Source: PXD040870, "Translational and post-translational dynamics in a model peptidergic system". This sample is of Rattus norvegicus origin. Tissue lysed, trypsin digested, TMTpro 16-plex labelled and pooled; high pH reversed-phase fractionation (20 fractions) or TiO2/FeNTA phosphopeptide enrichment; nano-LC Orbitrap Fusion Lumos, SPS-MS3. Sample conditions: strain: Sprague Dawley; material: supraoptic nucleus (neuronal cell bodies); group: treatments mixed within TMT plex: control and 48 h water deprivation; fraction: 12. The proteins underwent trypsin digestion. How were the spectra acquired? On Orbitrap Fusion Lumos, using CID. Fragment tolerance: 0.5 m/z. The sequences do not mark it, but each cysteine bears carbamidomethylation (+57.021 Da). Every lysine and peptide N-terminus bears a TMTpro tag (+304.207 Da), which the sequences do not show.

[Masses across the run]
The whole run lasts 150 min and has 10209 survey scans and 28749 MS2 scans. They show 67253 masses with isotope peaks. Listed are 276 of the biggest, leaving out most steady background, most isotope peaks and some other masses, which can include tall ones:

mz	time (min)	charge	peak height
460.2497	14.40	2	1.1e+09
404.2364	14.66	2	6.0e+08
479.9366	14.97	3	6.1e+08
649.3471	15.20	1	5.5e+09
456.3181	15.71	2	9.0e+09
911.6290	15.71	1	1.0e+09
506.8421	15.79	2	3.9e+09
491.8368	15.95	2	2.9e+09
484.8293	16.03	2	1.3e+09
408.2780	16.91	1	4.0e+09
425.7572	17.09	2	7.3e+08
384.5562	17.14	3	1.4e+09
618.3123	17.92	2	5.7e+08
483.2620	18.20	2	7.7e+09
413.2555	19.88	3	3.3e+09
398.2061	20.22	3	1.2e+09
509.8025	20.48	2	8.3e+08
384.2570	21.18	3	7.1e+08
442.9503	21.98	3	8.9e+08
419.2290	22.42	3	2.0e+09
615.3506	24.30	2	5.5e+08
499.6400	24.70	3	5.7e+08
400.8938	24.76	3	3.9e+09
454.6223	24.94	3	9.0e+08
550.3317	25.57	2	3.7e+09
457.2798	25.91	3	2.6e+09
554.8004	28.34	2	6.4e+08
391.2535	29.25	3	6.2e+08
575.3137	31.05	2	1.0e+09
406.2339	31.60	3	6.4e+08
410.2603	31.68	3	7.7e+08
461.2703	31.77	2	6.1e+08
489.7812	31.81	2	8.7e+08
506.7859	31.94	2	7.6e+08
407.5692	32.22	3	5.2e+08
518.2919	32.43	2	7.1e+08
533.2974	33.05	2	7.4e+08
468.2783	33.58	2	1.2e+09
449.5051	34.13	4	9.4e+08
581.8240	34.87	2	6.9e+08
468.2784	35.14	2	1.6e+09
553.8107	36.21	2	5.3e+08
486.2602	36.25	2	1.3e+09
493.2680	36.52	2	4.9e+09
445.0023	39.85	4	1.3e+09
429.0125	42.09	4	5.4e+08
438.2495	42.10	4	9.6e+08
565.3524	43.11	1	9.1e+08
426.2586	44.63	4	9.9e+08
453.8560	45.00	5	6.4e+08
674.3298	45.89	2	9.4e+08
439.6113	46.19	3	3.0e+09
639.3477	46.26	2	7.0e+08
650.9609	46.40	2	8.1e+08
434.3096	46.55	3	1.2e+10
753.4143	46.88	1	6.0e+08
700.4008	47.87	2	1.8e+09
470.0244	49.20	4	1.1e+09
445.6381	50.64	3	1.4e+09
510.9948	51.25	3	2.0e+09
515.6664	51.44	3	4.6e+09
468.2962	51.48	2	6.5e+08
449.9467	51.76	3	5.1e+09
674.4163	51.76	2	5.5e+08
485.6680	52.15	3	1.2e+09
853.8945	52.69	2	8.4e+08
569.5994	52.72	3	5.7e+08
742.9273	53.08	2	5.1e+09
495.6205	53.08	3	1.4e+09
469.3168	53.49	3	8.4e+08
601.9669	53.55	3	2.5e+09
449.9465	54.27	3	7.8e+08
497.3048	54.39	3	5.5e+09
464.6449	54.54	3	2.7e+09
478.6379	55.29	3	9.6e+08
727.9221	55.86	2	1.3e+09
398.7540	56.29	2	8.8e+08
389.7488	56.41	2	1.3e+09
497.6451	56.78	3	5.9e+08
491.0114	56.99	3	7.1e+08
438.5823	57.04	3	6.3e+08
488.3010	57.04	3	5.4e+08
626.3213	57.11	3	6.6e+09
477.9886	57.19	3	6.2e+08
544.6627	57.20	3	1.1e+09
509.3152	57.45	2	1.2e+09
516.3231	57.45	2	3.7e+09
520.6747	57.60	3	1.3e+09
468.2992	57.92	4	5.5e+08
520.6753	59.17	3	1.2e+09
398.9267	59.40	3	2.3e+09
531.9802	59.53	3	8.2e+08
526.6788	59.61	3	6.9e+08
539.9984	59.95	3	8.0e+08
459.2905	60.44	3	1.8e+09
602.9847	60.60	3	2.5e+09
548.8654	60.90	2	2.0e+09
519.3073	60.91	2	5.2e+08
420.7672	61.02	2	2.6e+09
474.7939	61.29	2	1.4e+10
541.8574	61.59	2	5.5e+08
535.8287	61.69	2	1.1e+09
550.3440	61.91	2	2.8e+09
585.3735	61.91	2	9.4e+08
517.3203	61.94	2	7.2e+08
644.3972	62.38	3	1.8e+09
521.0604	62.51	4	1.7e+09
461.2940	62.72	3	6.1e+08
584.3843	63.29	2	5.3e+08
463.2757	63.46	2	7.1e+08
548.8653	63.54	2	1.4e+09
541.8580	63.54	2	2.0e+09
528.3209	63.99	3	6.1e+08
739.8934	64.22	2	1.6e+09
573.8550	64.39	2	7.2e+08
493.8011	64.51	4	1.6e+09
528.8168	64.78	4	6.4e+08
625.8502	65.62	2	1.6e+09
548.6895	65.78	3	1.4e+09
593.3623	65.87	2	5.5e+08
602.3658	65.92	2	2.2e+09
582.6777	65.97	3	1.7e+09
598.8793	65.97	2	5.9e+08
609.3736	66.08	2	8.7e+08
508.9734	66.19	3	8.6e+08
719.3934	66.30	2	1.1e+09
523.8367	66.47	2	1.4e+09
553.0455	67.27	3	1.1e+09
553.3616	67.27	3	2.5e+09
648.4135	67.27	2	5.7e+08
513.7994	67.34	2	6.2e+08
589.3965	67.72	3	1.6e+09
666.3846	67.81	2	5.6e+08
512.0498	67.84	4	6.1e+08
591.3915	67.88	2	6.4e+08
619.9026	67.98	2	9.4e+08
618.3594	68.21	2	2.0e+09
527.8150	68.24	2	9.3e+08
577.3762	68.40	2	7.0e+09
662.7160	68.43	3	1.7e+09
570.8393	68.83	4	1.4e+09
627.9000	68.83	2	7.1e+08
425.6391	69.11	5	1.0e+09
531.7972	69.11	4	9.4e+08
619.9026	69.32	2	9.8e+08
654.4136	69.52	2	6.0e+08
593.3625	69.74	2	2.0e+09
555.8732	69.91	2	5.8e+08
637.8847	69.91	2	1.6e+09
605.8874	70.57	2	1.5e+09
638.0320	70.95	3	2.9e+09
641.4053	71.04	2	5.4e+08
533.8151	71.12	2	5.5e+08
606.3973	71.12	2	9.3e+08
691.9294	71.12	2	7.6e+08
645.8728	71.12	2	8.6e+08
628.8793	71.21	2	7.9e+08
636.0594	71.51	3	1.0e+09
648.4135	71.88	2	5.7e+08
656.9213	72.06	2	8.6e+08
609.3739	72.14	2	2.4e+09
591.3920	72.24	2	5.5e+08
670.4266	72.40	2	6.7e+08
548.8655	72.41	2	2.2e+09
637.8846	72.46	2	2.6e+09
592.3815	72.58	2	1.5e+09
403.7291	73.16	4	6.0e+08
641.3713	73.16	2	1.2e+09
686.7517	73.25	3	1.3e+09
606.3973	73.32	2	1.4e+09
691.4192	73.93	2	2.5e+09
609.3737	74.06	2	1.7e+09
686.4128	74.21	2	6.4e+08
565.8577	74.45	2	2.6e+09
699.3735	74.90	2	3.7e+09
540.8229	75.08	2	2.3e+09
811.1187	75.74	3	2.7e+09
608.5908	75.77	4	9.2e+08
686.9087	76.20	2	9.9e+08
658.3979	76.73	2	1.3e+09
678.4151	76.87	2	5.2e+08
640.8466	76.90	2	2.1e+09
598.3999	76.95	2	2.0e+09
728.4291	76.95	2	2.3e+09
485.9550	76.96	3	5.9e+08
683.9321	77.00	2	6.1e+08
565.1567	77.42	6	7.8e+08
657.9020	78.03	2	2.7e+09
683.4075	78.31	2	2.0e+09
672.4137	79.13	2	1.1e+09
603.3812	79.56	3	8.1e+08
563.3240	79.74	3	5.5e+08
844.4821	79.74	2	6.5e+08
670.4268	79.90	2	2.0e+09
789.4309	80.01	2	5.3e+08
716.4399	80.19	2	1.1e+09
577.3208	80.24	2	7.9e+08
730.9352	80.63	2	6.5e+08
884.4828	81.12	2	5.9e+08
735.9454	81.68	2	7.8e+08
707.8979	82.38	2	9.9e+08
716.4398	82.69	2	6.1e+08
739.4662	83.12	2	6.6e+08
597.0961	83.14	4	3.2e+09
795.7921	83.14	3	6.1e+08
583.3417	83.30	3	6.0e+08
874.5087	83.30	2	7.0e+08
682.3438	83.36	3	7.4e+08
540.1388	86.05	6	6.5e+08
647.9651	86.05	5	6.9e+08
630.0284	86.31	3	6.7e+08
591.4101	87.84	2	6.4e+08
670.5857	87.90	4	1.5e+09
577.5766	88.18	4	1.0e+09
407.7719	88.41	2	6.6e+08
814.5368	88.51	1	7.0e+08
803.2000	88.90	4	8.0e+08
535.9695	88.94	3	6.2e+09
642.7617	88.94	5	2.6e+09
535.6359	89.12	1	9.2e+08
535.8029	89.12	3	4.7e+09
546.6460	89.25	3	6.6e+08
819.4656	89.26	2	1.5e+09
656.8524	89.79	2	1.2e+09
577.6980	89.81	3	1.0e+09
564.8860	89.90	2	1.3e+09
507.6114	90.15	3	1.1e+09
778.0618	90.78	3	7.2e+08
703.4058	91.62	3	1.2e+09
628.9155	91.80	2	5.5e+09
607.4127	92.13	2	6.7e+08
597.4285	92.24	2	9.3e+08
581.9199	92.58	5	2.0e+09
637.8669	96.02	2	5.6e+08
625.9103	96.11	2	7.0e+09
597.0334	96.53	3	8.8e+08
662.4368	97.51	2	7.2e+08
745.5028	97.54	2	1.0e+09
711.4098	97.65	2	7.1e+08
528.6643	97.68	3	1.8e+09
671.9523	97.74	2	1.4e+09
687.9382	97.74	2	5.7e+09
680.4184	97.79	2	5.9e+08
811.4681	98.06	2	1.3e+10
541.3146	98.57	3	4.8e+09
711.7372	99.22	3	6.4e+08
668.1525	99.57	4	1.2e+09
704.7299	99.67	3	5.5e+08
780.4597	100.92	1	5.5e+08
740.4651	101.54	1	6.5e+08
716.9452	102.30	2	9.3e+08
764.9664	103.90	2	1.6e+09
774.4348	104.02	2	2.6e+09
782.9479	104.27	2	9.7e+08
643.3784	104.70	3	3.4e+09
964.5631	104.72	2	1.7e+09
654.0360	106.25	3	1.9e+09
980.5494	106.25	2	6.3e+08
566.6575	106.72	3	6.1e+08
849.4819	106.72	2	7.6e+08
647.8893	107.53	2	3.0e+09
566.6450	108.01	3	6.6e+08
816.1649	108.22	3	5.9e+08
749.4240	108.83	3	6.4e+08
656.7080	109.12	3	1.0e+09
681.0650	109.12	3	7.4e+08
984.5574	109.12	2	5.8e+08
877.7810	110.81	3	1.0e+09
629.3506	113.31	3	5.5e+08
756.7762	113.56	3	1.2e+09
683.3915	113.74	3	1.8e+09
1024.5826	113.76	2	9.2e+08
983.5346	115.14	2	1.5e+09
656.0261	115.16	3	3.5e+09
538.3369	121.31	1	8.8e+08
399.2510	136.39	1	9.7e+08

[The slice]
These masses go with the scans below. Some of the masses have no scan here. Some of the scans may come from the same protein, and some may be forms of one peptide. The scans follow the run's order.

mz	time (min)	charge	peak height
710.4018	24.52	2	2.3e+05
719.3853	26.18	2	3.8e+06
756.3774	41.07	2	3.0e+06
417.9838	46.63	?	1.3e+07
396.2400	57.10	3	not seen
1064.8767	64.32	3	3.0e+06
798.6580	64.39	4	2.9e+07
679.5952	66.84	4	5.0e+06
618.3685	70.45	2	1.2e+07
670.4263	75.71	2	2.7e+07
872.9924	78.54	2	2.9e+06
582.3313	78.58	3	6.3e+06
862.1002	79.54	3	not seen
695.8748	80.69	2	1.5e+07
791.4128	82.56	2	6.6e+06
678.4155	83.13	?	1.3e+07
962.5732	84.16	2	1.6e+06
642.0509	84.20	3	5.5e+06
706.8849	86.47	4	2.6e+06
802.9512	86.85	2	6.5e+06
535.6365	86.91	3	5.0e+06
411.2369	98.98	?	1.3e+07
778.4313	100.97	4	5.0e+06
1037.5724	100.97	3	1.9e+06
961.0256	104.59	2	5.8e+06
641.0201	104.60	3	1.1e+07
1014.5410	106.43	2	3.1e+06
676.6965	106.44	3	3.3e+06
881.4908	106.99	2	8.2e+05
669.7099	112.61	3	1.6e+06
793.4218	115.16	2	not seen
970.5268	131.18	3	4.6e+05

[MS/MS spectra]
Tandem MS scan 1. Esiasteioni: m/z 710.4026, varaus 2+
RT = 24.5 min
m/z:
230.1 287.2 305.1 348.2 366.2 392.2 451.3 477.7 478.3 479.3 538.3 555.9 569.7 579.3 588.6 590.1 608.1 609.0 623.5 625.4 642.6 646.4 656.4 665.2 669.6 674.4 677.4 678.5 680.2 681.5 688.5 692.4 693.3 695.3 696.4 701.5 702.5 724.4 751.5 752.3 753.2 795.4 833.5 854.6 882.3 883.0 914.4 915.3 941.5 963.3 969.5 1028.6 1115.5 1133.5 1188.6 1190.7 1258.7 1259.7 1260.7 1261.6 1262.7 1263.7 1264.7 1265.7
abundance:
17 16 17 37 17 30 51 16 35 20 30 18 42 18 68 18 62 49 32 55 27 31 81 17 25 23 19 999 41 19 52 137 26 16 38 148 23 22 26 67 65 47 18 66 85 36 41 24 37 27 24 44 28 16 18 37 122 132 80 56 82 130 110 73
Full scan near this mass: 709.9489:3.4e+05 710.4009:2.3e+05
Top hit: SSSGTASSK
Chance of being right: 99%
Source protein: Roundabout guidance receptor 2 (Robo2, A0ABK0LCL0)
Fragment ions:
- y(3), 625.4
- y(8), 1028.6
- b(1), 392.2
- b(5), 724.4
- b(6), 795.4
- b(8), 969.5
- precursor-H2O(2+), 701.5

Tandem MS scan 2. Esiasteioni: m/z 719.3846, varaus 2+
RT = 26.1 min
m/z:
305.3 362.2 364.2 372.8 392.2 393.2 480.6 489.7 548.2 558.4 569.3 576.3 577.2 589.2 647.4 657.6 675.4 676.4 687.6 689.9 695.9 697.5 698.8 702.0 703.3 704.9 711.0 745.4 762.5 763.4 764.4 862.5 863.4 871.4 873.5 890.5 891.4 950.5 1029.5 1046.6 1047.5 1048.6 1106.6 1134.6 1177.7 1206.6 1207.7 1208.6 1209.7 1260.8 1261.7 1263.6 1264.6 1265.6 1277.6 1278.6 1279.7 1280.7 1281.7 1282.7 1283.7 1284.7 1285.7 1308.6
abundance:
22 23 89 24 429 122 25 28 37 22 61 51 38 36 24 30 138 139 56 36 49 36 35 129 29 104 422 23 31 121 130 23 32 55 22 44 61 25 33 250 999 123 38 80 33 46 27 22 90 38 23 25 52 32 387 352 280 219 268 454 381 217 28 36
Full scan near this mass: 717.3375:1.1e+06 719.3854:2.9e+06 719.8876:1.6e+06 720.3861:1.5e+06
Top hit: SPSVSQSQASR
Chance of being right: 99%
Source protein: Activity-dependent neuroprotector homeobox protein (Adnp, Q9JKL8)
Fragment ions:
- y(6), 676.4
- y(7), 763.4
- y(10), 1046.6
- b(1), 392.2
- b(3), 576.3
- b(4), 675.4
- b(5), 762.5
- b(6), 890.5
- b(10), 1263.6
- y(10)-NH3, 1029.5
- b(3)-H2O, 558.4
- b(6)-NH3, 873.5
- a(1), 364.2
- a(4), 647.4
- b(1)+i, 393.2

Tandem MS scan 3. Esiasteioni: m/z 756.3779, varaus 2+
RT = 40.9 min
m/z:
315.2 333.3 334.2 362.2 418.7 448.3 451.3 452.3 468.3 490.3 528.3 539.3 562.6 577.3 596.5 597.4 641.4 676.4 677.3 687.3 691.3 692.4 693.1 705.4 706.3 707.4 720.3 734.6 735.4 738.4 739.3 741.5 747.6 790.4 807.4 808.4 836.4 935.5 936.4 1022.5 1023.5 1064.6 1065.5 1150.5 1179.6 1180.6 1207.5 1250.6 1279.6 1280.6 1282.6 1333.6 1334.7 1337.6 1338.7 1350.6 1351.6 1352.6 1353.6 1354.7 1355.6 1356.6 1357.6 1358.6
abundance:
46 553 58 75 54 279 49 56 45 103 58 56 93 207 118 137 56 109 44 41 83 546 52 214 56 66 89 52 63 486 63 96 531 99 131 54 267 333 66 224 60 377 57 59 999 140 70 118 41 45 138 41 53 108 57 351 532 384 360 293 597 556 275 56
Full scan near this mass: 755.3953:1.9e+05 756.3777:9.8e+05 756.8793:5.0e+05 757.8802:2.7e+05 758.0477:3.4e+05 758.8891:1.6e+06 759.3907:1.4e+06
Top hit: GQSQMVEDASR
Chance of being right: 99%
Source protein: 1-aminocyclopropane-1-carboxylate synthase-like (Accs, F1LXH1)
Fragment ions:
- y(3), 333.3
- y(4), 448.3
- y(6), 676.4
- y(7), 807.4
- y(8), 935.5
- y(8)(2+), 468.3
- y(9), 1022.5
- y(10), 1150.5
- b(1), 362.2
- b(2), 490.3
- b(4), 705.4
- b(5), 836.4
- b(7), 1064.6
- b(8), 1179.6
- b(9), 1250.6
- b(10), 1337.6
- y(3)-H2O, 315.2
- y(7)-NH3, 790.4
- b(4)-H2O, 687.3
- y(5) or b(3), 577.3
- precursor-H2O(2+), 747.6
- b(4)+i, 706.3
- y(8)+i, 936.4
- y(9)+i, 1023.5
- b(7)+i, 1065.5
- b(8)+i, 1180.6
- b(10)+i, 1338.7

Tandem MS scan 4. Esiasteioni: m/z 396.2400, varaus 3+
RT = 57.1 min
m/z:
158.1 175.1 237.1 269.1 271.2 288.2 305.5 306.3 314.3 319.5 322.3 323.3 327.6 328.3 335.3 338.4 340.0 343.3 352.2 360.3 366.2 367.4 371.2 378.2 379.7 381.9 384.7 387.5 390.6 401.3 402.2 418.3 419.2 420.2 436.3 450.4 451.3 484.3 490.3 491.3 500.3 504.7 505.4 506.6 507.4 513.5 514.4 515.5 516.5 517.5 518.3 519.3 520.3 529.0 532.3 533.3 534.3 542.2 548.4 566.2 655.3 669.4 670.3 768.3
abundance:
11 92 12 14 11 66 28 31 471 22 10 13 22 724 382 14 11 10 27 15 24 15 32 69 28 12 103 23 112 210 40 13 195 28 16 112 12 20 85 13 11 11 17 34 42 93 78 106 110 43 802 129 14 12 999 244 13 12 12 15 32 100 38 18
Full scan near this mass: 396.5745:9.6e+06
Top hit: NVHMLLR
Chance of being right: 99%
Source protein: Trafficking protein particle complex subunit 10 (Trappc10, F1MAQ4)
Fragment ions:
- y(1), 175.1
- y(2), 288.2
- y(3), 401.3
- y(4), 532.3
- y(5), 669.4
- y(5)(2+), 335.3
- b(1), 419.2
- b(2), 518.3
- b(3), 655.3
- b(3)(2+), 328.3
- b(5)(2+), 450.4
- a(2), 490.3
- y(6)(2+) or b(4)-H2O(2+), 384.7
- precursor-H2O(3+), 390.6
- y(3)+i, 402.2
- b(1)+i, 420.2
- b(2)+i, 519.3
- y(4)+i, 533.3
- y(5)+i, 670.3

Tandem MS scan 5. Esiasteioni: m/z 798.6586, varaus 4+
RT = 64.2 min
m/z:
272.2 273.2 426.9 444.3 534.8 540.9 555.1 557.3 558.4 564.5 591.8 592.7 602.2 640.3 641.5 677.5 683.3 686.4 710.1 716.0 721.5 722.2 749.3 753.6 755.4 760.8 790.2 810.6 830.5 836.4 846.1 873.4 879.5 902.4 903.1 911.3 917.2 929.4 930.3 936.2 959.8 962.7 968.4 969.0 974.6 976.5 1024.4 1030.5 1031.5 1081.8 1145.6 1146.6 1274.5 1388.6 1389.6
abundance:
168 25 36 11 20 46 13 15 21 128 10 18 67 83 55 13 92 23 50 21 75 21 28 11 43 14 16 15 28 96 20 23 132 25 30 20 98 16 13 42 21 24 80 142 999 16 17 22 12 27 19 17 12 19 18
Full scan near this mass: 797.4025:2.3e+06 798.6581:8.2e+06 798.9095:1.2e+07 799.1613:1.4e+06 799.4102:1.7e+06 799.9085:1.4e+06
Top hit: KDTQTVHSNALNEDTQDELGDPR
Chance of being right: 99%
Source protein: Alpha-2-macroglobulin receptor-associated protein (Lrpap1, Q99068)
Fragment ions:
- y(2), 272.2
- y(6), 686.4
- y(9), 1030.5
- y(11), 1274.5
- y(12), 1388.6
- b(2)(2+), 426.9
- b(7)(2+), 710.1
- b(10)(2+), 846.1
- b(11)(2+), 902.4
- b(12)(2+), 959.8
- b(12)(3+), 640.3
- b(13)(3+), 683.3
- b(14)(3+), 721.5
- b(17)(3+), 836.4
- b(18)(3+), 879.5
- b(19)(3+), 917.2
- b(21)(3+), 974.6
- y(10)-H2O(2+) or b(10)(3+), 564.5
- y(9)+i, 1031.5
- y(12)+i, 1389.6

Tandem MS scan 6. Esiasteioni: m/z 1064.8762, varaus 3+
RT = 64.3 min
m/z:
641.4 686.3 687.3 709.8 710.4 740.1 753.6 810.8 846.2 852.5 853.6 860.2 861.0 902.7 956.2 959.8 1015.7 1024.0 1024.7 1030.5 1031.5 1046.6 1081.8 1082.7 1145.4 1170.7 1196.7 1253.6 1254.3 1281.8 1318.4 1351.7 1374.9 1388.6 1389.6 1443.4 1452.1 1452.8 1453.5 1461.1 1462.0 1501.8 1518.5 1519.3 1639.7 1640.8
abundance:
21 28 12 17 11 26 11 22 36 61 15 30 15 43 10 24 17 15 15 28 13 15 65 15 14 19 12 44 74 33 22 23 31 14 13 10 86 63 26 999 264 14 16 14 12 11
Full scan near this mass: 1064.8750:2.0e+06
Top hit: KDTQTVHSNALNEDTQDELGDPR isolated at M+1
Chance of being right: 99%
Source protein: Alpha-2-macroglobulin receptor-associated protein (Lrpap1, Q99068)
Fragment ions:
- y(6), 686.3
- y(9), 1030.5
- y(12), 1388.6
- b(2), 852.5
- b(6), 1281.8
- b(6)(2+), 641.4
- b(10)(2+), 846.2
- b(11)(2+), 902.7
- b(12)(2+), 959.8
- b(17)(2+), 1253.6
- b(18)(2+), 1318.4
- b(19)(2+), 1374.9
- b(21)(2+), 1461.1
- b(21)-H2O(2+) or b(21)-NH3(2+), 1452.1
- y(6)+i, 687.3
- b(2)+i, 853.6
- y(9)+i, 1031.5
- y(12)+i, 1389.6

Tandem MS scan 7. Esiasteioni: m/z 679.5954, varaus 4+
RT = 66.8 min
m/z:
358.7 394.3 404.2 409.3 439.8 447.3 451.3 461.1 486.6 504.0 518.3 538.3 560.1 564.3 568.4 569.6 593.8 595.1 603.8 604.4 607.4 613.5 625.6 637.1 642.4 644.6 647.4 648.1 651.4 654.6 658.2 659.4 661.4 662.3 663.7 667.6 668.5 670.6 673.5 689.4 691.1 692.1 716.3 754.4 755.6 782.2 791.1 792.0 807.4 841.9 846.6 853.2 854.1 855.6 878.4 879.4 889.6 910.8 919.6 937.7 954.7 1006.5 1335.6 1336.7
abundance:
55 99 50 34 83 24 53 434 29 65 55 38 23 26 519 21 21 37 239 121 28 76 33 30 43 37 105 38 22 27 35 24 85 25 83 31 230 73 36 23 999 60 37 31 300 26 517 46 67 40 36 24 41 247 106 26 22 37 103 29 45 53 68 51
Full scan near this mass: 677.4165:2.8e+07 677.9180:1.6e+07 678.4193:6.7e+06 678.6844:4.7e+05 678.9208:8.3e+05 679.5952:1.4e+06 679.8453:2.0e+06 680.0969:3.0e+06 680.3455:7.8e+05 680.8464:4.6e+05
Top hit: AAAECAQEAEPPKSEESFR
Chance of being right: 99%
Source protein: Protein unc-13 homolog A (Unc13a, Q62768)
Fragment ions:
- y(3), 409.3
- y(4), 538.3
- y(6), 754.4
- y(7)(2+), 593.8
- y(9)(2+), 691.1
- y(9)(3+), 461.1
- y(10)(2+), 755.6
- y(11)(2+), 791.1
- y(12)(2+), 855.6
- y(13)(2+), 919.6
- b(2), 447.3
- b(3), 518.3
- b(4), 647.4
- b(5), 807.4
- b(6), 878.4
- b(6)(2+), 439.8
- b(7), 1006.5
- b(8)(2+), 568.4
- b(9)(2+), 603.8
- b(10), 1335.6
- b(10)(2+), 668.5
- b(6)+i, 879.4
- b(10)+i, 1336.7

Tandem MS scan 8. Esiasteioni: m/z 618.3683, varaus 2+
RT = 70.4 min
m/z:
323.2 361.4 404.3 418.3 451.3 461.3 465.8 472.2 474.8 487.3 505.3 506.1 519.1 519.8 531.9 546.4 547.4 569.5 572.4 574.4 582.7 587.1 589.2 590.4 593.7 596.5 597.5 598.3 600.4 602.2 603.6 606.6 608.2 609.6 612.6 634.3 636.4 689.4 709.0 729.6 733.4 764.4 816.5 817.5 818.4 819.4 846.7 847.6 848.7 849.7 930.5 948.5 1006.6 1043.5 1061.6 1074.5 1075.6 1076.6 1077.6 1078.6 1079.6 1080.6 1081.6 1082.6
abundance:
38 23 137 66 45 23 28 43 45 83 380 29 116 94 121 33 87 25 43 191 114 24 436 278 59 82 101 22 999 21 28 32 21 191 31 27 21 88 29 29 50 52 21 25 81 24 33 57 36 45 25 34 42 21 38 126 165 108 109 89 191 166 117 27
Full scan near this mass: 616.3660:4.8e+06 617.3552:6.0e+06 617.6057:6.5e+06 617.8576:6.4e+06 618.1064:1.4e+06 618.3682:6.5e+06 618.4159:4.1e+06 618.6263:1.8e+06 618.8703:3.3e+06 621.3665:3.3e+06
Top hit: LESVNTLR
Chance of being right: 90%
Source protein: Negative regulator of ubiquitin-like proteins 1 (Nub1, A0ABK0LZ87)
Fragment ions:
- y(5), 602.2
- y(6), 689.4
- y(7), 818.4
- b(1), 418.3
- b(2), 547.4
- b(3), 634.3
- b(4), 733.4
- b(5), 847.6
- b(6), 948.5
- b(7), 1061.6
- b(6)-H2O, 930.5
- b(7)-H2O, 1043.5
- precursor-H2O(2+), 609.6
- y(7)+i, 819.4
- b(5)+i, 848.7

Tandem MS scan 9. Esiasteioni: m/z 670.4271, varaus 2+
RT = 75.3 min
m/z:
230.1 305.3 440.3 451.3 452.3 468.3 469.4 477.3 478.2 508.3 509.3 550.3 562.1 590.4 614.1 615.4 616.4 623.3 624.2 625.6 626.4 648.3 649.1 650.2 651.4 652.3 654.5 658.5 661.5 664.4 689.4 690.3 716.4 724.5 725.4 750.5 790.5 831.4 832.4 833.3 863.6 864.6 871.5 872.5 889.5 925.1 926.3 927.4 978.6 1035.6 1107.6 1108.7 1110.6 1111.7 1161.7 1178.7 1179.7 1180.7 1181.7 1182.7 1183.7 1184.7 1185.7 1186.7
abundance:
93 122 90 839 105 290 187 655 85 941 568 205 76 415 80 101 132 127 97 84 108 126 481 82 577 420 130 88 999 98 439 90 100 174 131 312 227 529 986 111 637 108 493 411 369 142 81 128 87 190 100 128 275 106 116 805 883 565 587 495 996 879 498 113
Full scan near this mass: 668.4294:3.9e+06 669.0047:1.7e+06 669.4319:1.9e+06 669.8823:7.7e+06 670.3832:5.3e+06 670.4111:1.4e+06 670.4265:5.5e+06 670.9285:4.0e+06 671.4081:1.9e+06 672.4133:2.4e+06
Top hit: GDLVTVK
Chance of being right: 99%
Source protein: Regulator of G-protein signaling 6 (Rgs6, A0A8I6G3X7)
Fragment ions:
- y(1), 451.3
- y(2), 550.3
- y(3), 651.4
- y(4), 750.5
- y(5), 863.6
- y(6), 978.6
- b(2), 477.3
- b(3), 590.4
- b(4), 689.4
- b(5), 790.5
- b(6), 889.5
- b(6)-H2O, 871.5
- precursor-H2O(2+), 661.5
- y(1)+i, 452.3
- b(2)+i, 478.2
- b(4)+i, 690.3
- y(5)+i, 864.6

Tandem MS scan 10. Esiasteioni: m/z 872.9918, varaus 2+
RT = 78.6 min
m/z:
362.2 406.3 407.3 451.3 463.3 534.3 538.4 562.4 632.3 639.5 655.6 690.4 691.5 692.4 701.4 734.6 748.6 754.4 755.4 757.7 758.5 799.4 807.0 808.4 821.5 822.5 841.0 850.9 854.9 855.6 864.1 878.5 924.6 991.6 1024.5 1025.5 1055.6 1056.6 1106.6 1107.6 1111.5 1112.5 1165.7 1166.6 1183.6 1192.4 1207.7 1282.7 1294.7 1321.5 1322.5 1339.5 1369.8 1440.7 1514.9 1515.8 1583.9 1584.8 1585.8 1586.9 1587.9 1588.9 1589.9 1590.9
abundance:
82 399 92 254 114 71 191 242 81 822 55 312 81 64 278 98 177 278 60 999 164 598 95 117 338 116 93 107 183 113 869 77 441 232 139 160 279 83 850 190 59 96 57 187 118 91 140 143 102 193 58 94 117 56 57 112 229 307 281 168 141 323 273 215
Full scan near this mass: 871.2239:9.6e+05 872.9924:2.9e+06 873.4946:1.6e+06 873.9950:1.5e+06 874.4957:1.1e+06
Top hit: GTVQMGLDTSK
Chance of being right: 99%
Source protein: Perilipin 4 (Plin4, M0R7S5)
Fragment ions:
- y(1), 451.3
- y(2), 538.4
- y(3), 639.5
- y(4), 754.4
- y(6), 924.6
- y(7), 1055.6
- y(8), 1183.6
- y(9), 1282.7
- b(1), 362.2
- b(2), 463.3
- b(3), 562.4
- b(4), 690.4
- b(5), 821.5
- b(6), 878.5
- b(7), 991.6
- b(8), 1106.6
- b(9), 1207.7
- b(10), 1294.7
- y(8)-H2O, 1165.7
- y(8)-NH3, 1166.6
- a(3), 534.3
- precursor-H2O(2+), 864.1
- b(4)+i, 691.5
- y(4)+i, 755.4
- b(5)+i, 822.5
- y(7)+i, 1056.6
- b(8)+i, 1107.6

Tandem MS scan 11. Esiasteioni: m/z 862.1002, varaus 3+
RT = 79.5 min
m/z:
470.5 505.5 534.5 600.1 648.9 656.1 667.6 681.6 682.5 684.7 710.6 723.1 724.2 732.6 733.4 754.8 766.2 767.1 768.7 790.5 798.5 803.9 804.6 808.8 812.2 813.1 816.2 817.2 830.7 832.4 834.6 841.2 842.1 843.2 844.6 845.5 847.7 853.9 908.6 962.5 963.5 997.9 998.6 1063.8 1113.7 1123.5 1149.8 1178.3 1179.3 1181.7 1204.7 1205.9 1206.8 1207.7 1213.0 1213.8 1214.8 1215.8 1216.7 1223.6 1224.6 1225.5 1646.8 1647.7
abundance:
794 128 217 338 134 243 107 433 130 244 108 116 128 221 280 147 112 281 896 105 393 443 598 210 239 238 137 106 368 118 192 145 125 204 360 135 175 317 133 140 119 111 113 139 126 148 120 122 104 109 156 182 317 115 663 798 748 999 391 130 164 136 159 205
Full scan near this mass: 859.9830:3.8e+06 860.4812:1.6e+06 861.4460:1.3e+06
Top hit: KSDAGMYTCVGTNMVGER
Chance of being right: 90%
Source protein: Roundabout guidance receptor 2 (Robo2, A0ABK0LCL0)
Fragment ions:
- y(9), 962.5
- y(11), 1223.6
- b(3)(2+), 470.5
- b(5)(2+), 534.5
- b(6)(2+), 600.1
- b(7)(2+), 681.6
- b(9)(2+), 812.2
- b(13)(2+), 997.9
- b(17)(2+), 1205.9
- b(6)-NH3, 1181.7

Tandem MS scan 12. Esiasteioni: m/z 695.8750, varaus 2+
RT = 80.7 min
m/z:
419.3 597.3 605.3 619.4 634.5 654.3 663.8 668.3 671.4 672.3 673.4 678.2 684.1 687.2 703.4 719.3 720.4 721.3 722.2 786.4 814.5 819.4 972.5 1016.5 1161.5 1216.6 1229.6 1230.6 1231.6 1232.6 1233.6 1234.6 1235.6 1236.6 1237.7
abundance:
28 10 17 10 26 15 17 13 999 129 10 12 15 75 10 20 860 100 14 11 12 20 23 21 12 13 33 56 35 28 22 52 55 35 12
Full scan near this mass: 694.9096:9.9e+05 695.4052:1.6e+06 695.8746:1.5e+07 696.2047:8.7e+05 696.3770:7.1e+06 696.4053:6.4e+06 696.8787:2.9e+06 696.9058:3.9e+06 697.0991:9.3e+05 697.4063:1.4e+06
Top hit: NWDPAQLSR
Chance of being right: 99%
Source protein: Vacuolar protein sorting-associated protein 45 (Vps45, O08700)
Fragment ions:
- y(6), 671.4
- y(8), 972.5
- b(1), 419.3
- b(3), 720.4
- b(6), 1016.5
- b(8), 1216.6
- b(3)-NH3, 703.4
- y(6)+i, 672.3
- b(3)+i, 721.3

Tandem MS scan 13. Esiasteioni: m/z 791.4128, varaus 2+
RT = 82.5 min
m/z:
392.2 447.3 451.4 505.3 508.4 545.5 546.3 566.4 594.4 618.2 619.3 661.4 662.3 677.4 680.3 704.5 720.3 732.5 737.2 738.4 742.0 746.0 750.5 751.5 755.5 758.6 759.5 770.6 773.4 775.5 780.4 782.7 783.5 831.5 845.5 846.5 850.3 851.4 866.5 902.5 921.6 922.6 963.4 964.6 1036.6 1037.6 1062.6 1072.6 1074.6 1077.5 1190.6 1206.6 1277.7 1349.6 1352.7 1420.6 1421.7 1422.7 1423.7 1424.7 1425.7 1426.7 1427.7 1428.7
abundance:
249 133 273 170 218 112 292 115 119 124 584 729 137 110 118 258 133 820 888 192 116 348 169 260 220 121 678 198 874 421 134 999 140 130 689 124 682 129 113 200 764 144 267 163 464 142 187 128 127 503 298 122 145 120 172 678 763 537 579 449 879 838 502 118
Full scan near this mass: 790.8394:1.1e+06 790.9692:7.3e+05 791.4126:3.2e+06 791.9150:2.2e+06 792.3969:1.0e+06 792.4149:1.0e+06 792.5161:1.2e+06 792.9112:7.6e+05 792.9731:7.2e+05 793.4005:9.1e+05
Top hit: SLNILGCCQGR
Chance of being right: 99%
Source protein: Vacuolar protein sorting-associated protein 45 (Vps45, O08700)
Fragment ions:
- y(5), 680.3
- y(6), 737.2
- y(7), 850.3
- y(8), 963.4
- y(9), 1077.5
- y(10), 1190.6
- b(1), 392.2
- b(2), 505.3
- b(3), 619.3
- b(4), 732.5
- b(5), 845.5
- b(6), 902.5
- b(7), 1062.6
- a(4), 704.5
- precursor-H2O(2+), 782.7
- y(6)+i, 738.4
- b(5)+i, 846.5
- y(7)+i, 851.4

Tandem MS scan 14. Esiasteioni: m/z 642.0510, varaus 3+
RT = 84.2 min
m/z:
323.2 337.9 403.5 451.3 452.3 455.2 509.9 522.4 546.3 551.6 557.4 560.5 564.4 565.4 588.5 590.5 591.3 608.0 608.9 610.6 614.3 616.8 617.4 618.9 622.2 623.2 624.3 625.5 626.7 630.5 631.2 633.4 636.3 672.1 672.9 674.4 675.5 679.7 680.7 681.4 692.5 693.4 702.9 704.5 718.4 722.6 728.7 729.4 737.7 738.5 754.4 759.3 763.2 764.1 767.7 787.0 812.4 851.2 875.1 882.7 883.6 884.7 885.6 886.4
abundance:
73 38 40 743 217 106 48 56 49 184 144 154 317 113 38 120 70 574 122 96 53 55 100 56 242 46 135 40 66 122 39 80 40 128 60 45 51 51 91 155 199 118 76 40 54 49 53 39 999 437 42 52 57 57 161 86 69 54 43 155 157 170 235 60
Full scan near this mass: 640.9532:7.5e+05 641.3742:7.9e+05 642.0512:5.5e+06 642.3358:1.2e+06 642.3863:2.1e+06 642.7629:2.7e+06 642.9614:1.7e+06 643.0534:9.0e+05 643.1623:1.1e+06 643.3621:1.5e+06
Top hit: ATIQDQGTLQIK
Chance of being right: 90%
Source protein: Roundabout guidance receptor 2 (Robo2, A0ABK0LCL0)
Fragment ions:
- y(1), 451.3
- y(2), 564.4
- y(3), 692.5
- b(3), 590.5
- b(4), 718.4
- b(8)(2+), 560.5
- b(11)(2+), 737.7
- b(9)-H2O(2+), 608.0
- y(1)+i, 452.3
- y(2)+i, 565.4
- y(3)+i, 693.4

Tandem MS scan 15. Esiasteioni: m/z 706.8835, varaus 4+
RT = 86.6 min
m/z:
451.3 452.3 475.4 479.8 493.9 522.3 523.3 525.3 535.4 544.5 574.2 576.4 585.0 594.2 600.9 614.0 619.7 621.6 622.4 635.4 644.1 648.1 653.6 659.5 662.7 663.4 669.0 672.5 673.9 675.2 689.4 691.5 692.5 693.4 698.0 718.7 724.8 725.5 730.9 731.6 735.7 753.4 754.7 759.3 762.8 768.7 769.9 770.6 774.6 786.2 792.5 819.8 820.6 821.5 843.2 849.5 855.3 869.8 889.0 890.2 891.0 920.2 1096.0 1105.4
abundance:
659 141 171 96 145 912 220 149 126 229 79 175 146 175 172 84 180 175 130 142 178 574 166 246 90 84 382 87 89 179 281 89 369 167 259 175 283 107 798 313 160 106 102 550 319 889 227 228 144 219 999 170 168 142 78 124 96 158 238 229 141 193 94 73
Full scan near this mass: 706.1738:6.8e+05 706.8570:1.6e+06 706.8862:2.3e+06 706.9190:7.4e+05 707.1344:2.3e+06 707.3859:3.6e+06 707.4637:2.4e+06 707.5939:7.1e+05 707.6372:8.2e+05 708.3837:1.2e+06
Top hit: TGISEGHTVYVVHDGFEGLAK
Chance of being right: 99%
Source protein: ATP-dependent 6-phosphofructokinase, liver type (Pfkl, P30835)
Fragment ions:
- y(1), 451.3
- y(2), 522.3
- y(3), 635.4
- y(4), 692.5
- y(13)(2+), 869.8
- b(3), 576.4
- b(4), 663.4
- b(5), 792.5
- b(6), 849.5
- b(7)(2+), 493.9
- b(8)(2+), 544.5
- b(12)(2+), 774.6
- b(13)(2+), 843.2
- b(16)(3+), 669.0
- b(18)(3+), 730.9
- b(19)(3+), 768.7
- y(14)(2+) or b(15)-H2O(2+), 920.2
- y(1)+i, 452.3
- y(2)+i, 523.3
- y(4)+i, 693.4

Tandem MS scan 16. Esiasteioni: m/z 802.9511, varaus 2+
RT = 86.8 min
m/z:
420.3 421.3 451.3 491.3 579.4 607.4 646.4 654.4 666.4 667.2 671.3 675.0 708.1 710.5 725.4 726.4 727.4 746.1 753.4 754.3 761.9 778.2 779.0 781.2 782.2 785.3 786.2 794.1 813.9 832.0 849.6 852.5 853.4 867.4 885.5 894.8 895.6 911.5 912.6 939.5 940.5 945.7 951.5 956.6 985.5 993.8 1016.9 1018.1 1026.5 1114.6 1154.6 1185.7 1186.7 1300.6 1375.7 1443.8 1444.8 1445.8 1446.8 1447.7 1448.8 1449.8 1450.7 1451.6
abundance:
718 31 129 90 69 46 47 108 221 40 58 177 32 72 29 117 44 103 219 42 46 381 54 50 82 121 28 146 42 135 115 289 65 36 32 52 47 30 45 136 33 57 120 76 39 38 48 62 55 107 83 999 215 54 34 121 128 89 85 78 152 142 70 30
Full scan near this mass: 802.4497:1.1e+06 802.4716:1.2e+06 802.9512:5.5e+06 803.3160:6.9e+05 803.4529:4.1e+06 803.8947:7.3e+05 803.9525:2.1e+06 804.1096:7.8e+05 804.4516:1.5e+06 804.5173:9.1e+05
Top hit: N[Deamidated]AYVWSQK
Chance of being right: 99%
Source protein: Actin-related protein 2/3 complex subunit 1A (Arpc1a, Q99PD4)
Fragment ions:
- y(1), 451.3
- y(2), 579.4
- y(3), 666.4
- y(4), 852.5
- y(5), 951.5
- y(6), 1114.6
- y(7), 1185.7
- b(1), 420.3
- b(2), 491.3
- b(3), 654.4
- b(4), 753.4
- b(5), 939.5
- b(6), 1026.5
- b(7), 1154.6
- a(4), 725.4
- a(5), 911.5
- precursor-H2O(2+), 794.1
- b(1)+i, 421.3
- b(4)+i, 754.3
- y(4)+i, 853.4
- b(5)+i, 940.5
- y(7)+i, 1186.7

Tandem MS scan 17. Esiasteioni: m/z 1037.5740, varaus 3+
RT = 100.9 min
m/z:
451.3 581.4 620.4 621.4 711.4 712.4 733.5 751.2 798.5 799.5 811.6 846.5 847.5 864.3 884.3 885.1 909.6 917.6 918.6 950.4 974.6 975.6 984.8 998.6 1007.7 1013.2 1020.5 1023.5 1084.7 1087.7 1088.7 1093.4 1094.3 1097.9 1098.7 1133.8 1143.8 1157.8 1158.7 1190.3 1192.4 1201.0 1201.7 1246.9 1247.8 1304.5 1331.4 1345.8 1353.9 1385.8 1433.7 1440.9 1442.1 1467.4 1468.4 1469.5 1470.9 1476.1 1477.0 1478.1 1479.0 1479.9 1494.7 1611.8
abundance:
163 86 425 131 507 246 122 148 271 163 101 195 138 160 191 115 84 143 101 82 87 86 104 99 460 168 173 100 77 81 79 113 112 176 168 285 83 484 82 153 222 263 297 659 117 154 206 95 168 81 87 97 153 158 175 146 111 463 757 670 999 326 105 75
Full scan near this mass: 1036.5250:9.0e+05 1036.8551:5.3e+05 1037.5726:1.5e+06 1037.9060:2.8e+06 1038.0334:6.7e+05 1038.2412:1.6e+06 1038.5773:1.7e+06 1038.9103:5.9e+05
Top hit: TVDLLAGLGAERPETANTAQSPYK
Chance of being right: 99%
Source protein: Trafficking protein particle complex subunit 10 (Trappc10, F1MAQ4)
Fragment ions:
- y(1), 451.3
- y(3), 711.4
- y(4), 798.5
- y(7), 1098.7
- y(13)(2+), 884.3
- y(18)(2+), 1097.9
- b(3), 620.4
- b(4), 733.5
- b(5), 846.5
- b(6), 917.6
- b(7), 974.6
- b(8), 1087.7
- b(12)(2+), 751.2
- b(14)(2+), 864.3
- b(16)(2+), 950.4
- b(19)(2+), 1093.4
- b(21)(2+), 1201.0
- y(5)-NH3, 909.6
- b(3)+i, 621.4
- y(3)+i, 712.4
- b(6)+i, 918.6

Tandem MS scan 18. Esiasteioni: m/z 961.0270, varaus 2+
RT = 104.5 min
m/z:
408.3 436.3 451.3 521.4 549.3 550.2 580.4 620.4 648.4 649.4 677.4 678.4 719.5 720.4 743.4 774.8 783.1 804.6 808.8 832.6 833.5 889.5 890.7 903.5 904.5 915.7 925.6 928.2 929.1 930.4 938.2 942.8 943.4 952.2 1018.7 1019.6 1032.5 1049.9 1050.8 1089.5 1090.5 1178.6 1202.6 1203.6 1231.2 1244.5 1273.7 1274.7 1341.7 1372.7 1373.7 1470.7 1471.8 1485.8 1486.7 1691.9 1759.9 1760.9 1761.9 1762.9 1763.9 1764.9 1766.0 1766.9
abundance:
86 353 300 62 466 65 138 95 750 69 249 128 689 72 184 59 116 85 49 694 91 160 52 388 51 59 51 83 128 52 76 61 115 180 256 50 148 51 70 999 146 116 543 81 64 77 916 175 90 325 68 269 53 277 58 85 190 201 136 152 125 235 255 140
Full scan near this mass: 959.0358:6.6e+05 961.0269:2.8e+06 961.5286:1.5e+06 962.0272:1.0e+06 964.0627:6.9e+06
Top hit: MLVALGECYEK
Chance of being right: 99%
Source protein: Cell division cycle 23 (Cdc23, A0A8I6AB31)
Fragment ions:
- y(1), 451.3
- y(2), 580.4
- y(3), 743.4
- y(4), 903.5
- y(5), 1032.5
- y(6), 1089.5
- y(7), 1202.6
- y(8), 1273.7
- y(9), 1372.7
- y(10), 1485.8
- b(1), 436.3
- b(2), 549.3
- b(3), 648.4
- b(4), 719.5
- b(5), 832.6
- b(6), 889.5
- b(7), 1018.7
- b(8), 1178.6
- b(9), 1341.7
- b(10), 1470.7
- a(1), 408.3
- a(2), 521.4
- a(3), 620.4
- a(5), 804.6
- precursor-H2O(2+), 952.2
- b(2)+i, 550.2
- b(3)+i, 649.4
- b(4)+i, 720.4
- b(5)+i, 833.5
- b(6)+i, 890.7
- y(4)+i, 904.5
- b(7)+i, 1019.6
- y(6)+i, 1090.5
- y(7)+i, 1203.6
- y(8)+i, 1274.7
- y(9)+i, 1373.7
- b(10)+i, 1471.8
- y(10)+i, 1486.7

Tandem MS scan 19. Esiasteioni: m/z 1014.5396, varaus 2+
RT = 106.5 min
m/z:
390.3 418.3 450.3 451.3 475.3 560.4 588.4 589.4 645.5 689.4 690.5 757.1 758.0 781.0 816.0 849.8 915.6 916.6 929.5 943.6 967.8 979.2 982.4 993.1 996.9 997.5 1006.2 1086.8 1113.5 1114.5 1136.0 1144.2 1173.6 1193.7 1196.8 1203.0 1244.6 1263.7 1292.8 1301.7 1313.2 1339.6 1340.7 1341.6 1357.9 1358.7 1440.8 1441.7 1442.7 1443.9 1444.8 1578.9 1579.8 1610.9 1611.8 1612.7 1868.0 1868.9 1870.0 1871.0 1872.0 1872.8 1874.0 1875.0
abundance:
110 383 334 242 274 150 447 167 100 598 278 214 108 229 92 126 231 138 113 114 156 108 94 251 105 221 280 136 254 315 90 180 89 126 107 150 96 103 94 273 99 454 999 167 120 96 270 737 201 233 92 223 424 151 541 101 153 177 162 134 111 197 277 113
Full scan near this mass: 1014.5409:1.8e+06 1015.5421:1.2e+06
Top hit: LGITPEGQSYLDQFR
Chance of being right: 90%
Source protein: WASH complex subunit 4 (Washc4, A0ABK0LHS6)
Fragment ions:
- y(3), 450.3
- y(9), 1113.5
- y(11), 1339.6
- y(12), 1440.8
- y(14), 1610.9
- b(1), 418.3
- b(2), 475.3
- b(3), 588.4
- b(4), 689.4
- b(6), 915.6
- b(12), 1578.9
- a(1), 390.3
- a(3), 560.4
- b(3)+i, 589.4
- b(4)+i, 690.5
- b(6)+i, 916.6

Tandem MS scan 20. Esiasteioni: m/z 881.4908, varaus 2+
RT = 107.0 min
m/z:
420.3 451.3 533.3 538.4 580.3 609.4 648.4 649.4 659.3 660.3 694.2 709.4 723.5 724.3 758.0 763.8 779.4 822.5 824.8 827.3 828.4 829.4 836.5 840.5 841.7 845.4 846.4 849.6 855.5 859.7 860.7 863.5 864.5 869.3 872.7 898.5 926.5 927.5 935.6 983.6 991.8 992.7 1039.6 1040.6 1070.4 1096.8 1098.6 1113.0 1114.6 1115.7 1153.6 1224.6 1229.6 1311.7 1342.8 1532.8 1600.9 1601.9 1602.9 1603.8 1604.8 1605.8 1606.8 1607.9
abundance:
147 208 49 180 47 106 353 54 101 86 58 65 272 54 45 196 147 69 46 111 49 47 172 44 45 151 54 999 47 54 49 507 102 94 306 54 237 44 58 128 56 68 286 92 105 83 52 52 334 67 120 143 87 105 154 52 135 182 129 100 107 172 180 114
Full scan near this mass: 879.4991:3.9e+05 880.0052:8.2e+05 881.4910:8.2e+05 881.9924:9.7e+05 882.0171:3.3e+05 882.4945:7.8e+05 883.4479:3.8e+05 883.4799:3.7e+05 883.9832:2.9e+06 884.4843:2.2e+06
Top hit: DLDMFINASK
Chance of being right: 99%
Source protein: Attractin (Atrn, Q99J86)
Fragment ions:
- y(1), 451.3
- y(2), 538.4
- y(3), 609.4
- y(4), 723.5
- y(5), 836.5
- y(6), 983.6
- y(7), 1114.6
- y(8), 1229.6
- y(9), 1342.8
- b(1), 420.3
- b(2), 533.3
- b(3), 648.4
- b(4), 779.4
- b(5), 926.5
- b(6), 1039.6
- b(7), 1153.6
- b(8), 1224.6
- b(9), 1311.7
- a(5), 898.5
- precursor-H2O(2+), 872.7
- b(3)+i, 649.4
- y(4)+i, 724.3
- b(5)+i, 927.5
- b(6)+i, 1040.6
- y(7)+i, 1115.7

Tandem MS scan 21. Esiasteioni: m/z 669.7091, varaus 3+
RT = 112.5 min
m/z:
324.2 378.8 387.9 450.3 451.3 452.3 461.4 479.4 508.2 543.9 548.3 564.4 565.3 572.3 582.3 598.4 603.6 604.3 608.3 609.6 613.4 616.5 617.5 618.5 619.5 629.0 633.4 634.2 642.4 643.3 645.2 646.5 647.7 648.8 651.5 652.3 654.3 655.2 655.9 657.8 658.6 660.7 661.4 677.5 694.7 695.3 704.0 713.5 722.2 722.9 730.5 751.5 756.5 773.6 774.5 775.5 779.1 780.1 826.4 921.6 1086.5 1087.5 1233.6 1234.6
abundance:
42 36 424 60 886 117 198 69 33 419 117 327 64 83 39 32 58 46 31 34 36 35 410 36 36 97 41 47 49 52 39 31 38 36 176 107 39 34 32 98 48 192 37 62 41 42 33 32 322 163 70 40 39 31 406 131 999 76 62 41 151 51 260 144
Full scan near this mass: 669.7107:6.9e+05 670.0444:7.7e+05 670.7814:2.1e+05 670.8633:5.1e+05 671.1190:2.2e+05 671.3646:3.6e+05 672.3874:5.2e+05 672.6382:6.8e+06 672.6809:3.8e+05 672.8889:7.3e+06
Top hit: TYEQMEFPLLK
Chance of being right: 95%
Source protein: Activity-dependent neuroprotector homeobox protein (Adnp, Q9JKL8)
Fragment ions:
- y(1), 451.3
- y(2), 564.4
- y(3), 677.5
- y(4), 774.5
- y(4)(2+), 387.9
- y(5), 921.6
- y(5)(2+), 461.4
- b(4), 826.4
- b(5)(2+), 479.4
- b(6), 1086.5
- b(6)(2+), 543.9
- b(7), 1233.6
- b(7)(2+), 617.5
- b(9)(2+), 722.2
- b(10)(2+), 779.1
- y(4)-H2O, 756.5
- b(7)-H2O(2+), 608.3
- y(1)+i, 452.3
- y(2)+i, 565.3
- y(4)+i, 775.5
- b(6)+i, 1087.5
- b(7)+i, 1234.6

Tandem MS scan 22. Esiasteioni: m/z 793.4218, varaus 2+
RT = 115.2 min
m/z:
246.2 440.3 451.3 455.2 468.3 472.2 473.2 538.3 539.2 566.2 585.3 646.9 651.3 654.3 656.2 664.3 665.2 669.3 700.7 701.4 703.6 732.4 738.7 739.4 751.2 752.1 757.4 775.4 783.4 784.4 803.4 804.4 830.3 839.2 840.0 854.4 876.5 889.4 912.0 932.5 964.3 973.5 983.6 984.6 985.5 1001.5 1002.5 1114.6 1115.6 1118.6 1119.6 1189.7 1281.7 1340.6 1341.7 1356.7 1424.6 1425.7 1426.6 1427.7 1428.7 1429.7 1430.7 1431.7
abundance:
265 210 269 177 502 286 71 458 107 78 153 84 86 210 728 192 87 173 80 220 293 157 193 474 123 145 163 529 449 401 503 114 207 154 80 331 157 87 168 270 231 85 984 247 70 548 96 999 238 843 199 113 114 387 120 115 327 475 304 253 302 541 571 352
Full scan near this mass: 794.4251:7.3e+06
Top hit: YWEAFLPEAR
Chance of being right: 99%
Source protein: Sorting nexin-1 (Snx1, Q99N27)
Fragment ions:
- y(2), 246.2
- y(4), 472.2
- y(5), 585.3
- y(6), 732.4
- y(7), 803.4
- y(8), 932.5
- y(9), 1118.6
- b(1), 468.3
- b(2), 654.3
- b(3), 783.4
- b(4), 854.4
- b(5), 1001.5
- b(6), 1114.6
- b(8), 1340.6
- y(4)-NH3, 455.2
- a(1), 440.3
- a(5), 973.5
- y(4)+i, 473.2
- y(7)+i, 804.4
- b(5)+i, 1002.5
- b(6)+i, 1115.6
- y(9)+i, 1119.6
- b(8)+i, 1341.7

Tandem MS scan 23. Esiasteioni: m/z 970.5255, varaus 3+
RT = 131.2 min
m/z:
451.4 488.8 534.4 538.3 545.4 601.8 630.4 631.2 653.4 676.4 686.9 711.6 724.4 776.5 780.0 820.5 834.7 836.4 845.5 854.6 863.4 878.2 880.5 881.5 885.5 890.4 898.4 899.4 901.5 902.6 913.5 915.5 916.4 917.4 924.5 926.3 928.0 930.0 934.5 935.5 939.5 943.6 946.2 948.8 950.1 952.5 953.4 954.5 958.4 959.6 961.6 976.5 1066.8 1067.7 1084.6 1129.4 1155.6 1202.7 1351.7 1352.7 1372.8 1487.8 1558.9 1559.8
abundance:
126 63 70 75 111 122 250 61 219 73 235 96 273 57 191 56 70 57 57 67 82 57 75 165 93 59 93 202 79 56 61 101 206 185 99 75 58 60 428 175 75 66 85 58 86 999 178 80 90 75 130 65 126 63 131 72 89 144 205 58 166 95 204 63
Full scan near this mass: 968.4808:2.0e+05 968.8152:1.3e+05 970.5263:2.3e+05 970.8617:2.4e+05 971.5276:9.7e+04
Top hit: SAAPVMDLLGLDAPVACSIAN[Deamidated]SK
Chance of being right: 98%
Source protein: Smap2 protein (Smap2, B1WBX6)
Fragment ions:
- y(1), 451.4
- y(2), 538.3
- y(3), 653.4
- y(4), 724.4
- y(6), 924.5
- y(7), 1084.6
- y(8), 1155.6
- y(10), 1351.7
- y(10)(2+), 676.4
- y(14)(2+), 854.6
- b(3), 534.4
- b(7), 976.5
- b(8)(2+), 545.4
- b(9), 1202.7
- b(10)(2+), 630.4
- b(11), 1372.8
- b(11)(2+), 686.9
- b(12), 1487.8
- b(13), 1558.9
- b(13)(2+), 780.0
- b(15)(2+), 878.2
- b(16)(2+), 913.5
- y(5)-NH3, 820.5
- y(14)-H2O(2+), 845.5
- b(7)-H2O or y(16)-H2O(2+), 958.4
- y(10)+i, 1352.7
- b(13)+i, 1559.8

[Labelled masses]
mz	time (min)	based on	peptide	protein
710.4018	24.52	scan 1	SSSGTASSK	Robo2
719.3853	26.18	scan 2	SPSVSQSQASR	Adnp
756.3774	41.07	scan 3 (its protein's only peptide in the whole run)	GQSQMVEDASR	Accs (rests on one peptide)
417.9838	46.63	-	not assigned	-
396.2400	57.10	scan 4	NVHMLLR	Trappc10
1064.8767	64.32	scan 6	KDTQTVHSNALNEDTQDELGDPR isolated at M+1	Lrpap1
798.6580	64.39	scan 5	KDTQTVHSNALNEDTQDELGDPR	Lrpap1
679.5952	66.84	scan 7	AAAECAQEAEPPKSEESFR	Unc13a
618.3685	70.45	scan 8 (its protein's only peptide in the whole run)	LESVNTLR	Nub1 (rests on one peptide)
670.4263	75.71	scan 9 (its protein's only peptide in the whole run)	GDLVTVK	Rgs6 (rests on one peptide)
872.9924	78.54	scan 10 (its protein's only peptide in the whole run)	GTVQMGLDTSK	Plin4 (rests on one peptide)
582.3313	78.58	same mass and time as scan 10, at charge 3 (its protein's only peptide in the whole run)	GTVQMGLDTSK	Plin4 (rests on one peptide)
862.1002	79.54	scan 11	KSDAGMYTCVGTNMVGER	Robo2
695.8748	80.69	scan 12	NWDPAQLSR	Vps45
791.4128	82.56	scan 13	SLNILGCCQGR	Vps45
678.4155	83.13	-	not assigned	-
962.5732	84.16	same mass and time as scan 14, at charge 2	ATIQDQGTLQIK	Robo2
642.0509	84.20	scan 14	ATIQDQGTLQIK	Robo2
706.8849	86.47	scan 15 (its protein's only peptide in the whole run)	TGISEGHTVYVVHDGFEGLAK	Pfkl (rests on one peptide)
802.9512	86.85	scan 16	N[Deamidated]AYVWSQK	Arpc1a
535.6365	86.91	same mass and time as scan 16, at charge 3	N[Deamidated]AYVWSQK	Arpc1a
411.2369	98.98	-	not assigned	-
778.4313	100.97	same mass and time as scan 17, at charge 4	TVDLLAGLGAERPETANTAQSPYK	Trappc10
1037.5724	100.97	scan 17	TVDLLAGLGAERPETANTAQSPYK	Trappc10
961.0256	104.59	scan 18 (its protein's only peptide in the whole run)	MLVALGECYEK	Cdc23 (rests on one peptide)
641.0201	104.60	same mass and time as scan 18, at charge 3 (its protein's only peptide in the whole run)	MLVALGECYEK	Cdc23 (rests on one peptide)
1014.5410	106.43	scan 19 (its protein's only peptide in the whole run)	LGITPEGQSYLDQFR	Washc4 (rests on one peptide)
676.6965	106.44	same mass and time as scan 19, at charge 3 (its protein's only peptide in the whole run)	LGITPEGQSYLDQFR	Washc4 (rests on one peptide)
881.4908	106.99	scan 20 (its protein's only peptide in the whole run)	DLDMFINASK	Atrn (rests on one peptide)
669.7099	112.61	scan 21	TYEQMEFPLLK	Adnp
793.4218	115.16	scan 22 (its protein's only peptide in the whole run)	YWEAFLPEAR	Snx1 (rests on one peptide)
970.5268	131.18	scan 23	SAAPVMDLLGLDAPVACSIAN[Deamidated]SK	Smap2

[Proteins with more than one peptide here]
- Scans 1, 11 and 14: 3 peptides of Roundabout guidance receptor 2 (Robo2, A0ABK0LCL0). These scans cover residues 195-212, 465-476 and 1508-1516 of its 1554 residues.
- Scans 2 and 21: 2 peptides of Activity-dependent neuroprotector homeobox protein (Adnp, Q9JKL8). These scans cover residues 409-419 and 718-728 of its 1103 residues.
- Scans 4 and 17: 2 peptides of Trafficking protein particle complex subunit 10 (Trappc10, F1MAQ4). These scans cover residues 419-442 and 698-704 of its 1259 residues.
- Scans 12 and 13: 2 peptides of Vacuolar protein sorting-associated protein 45 (Vps45, O08700). These scans cover residues 138-157 of its 570 residues.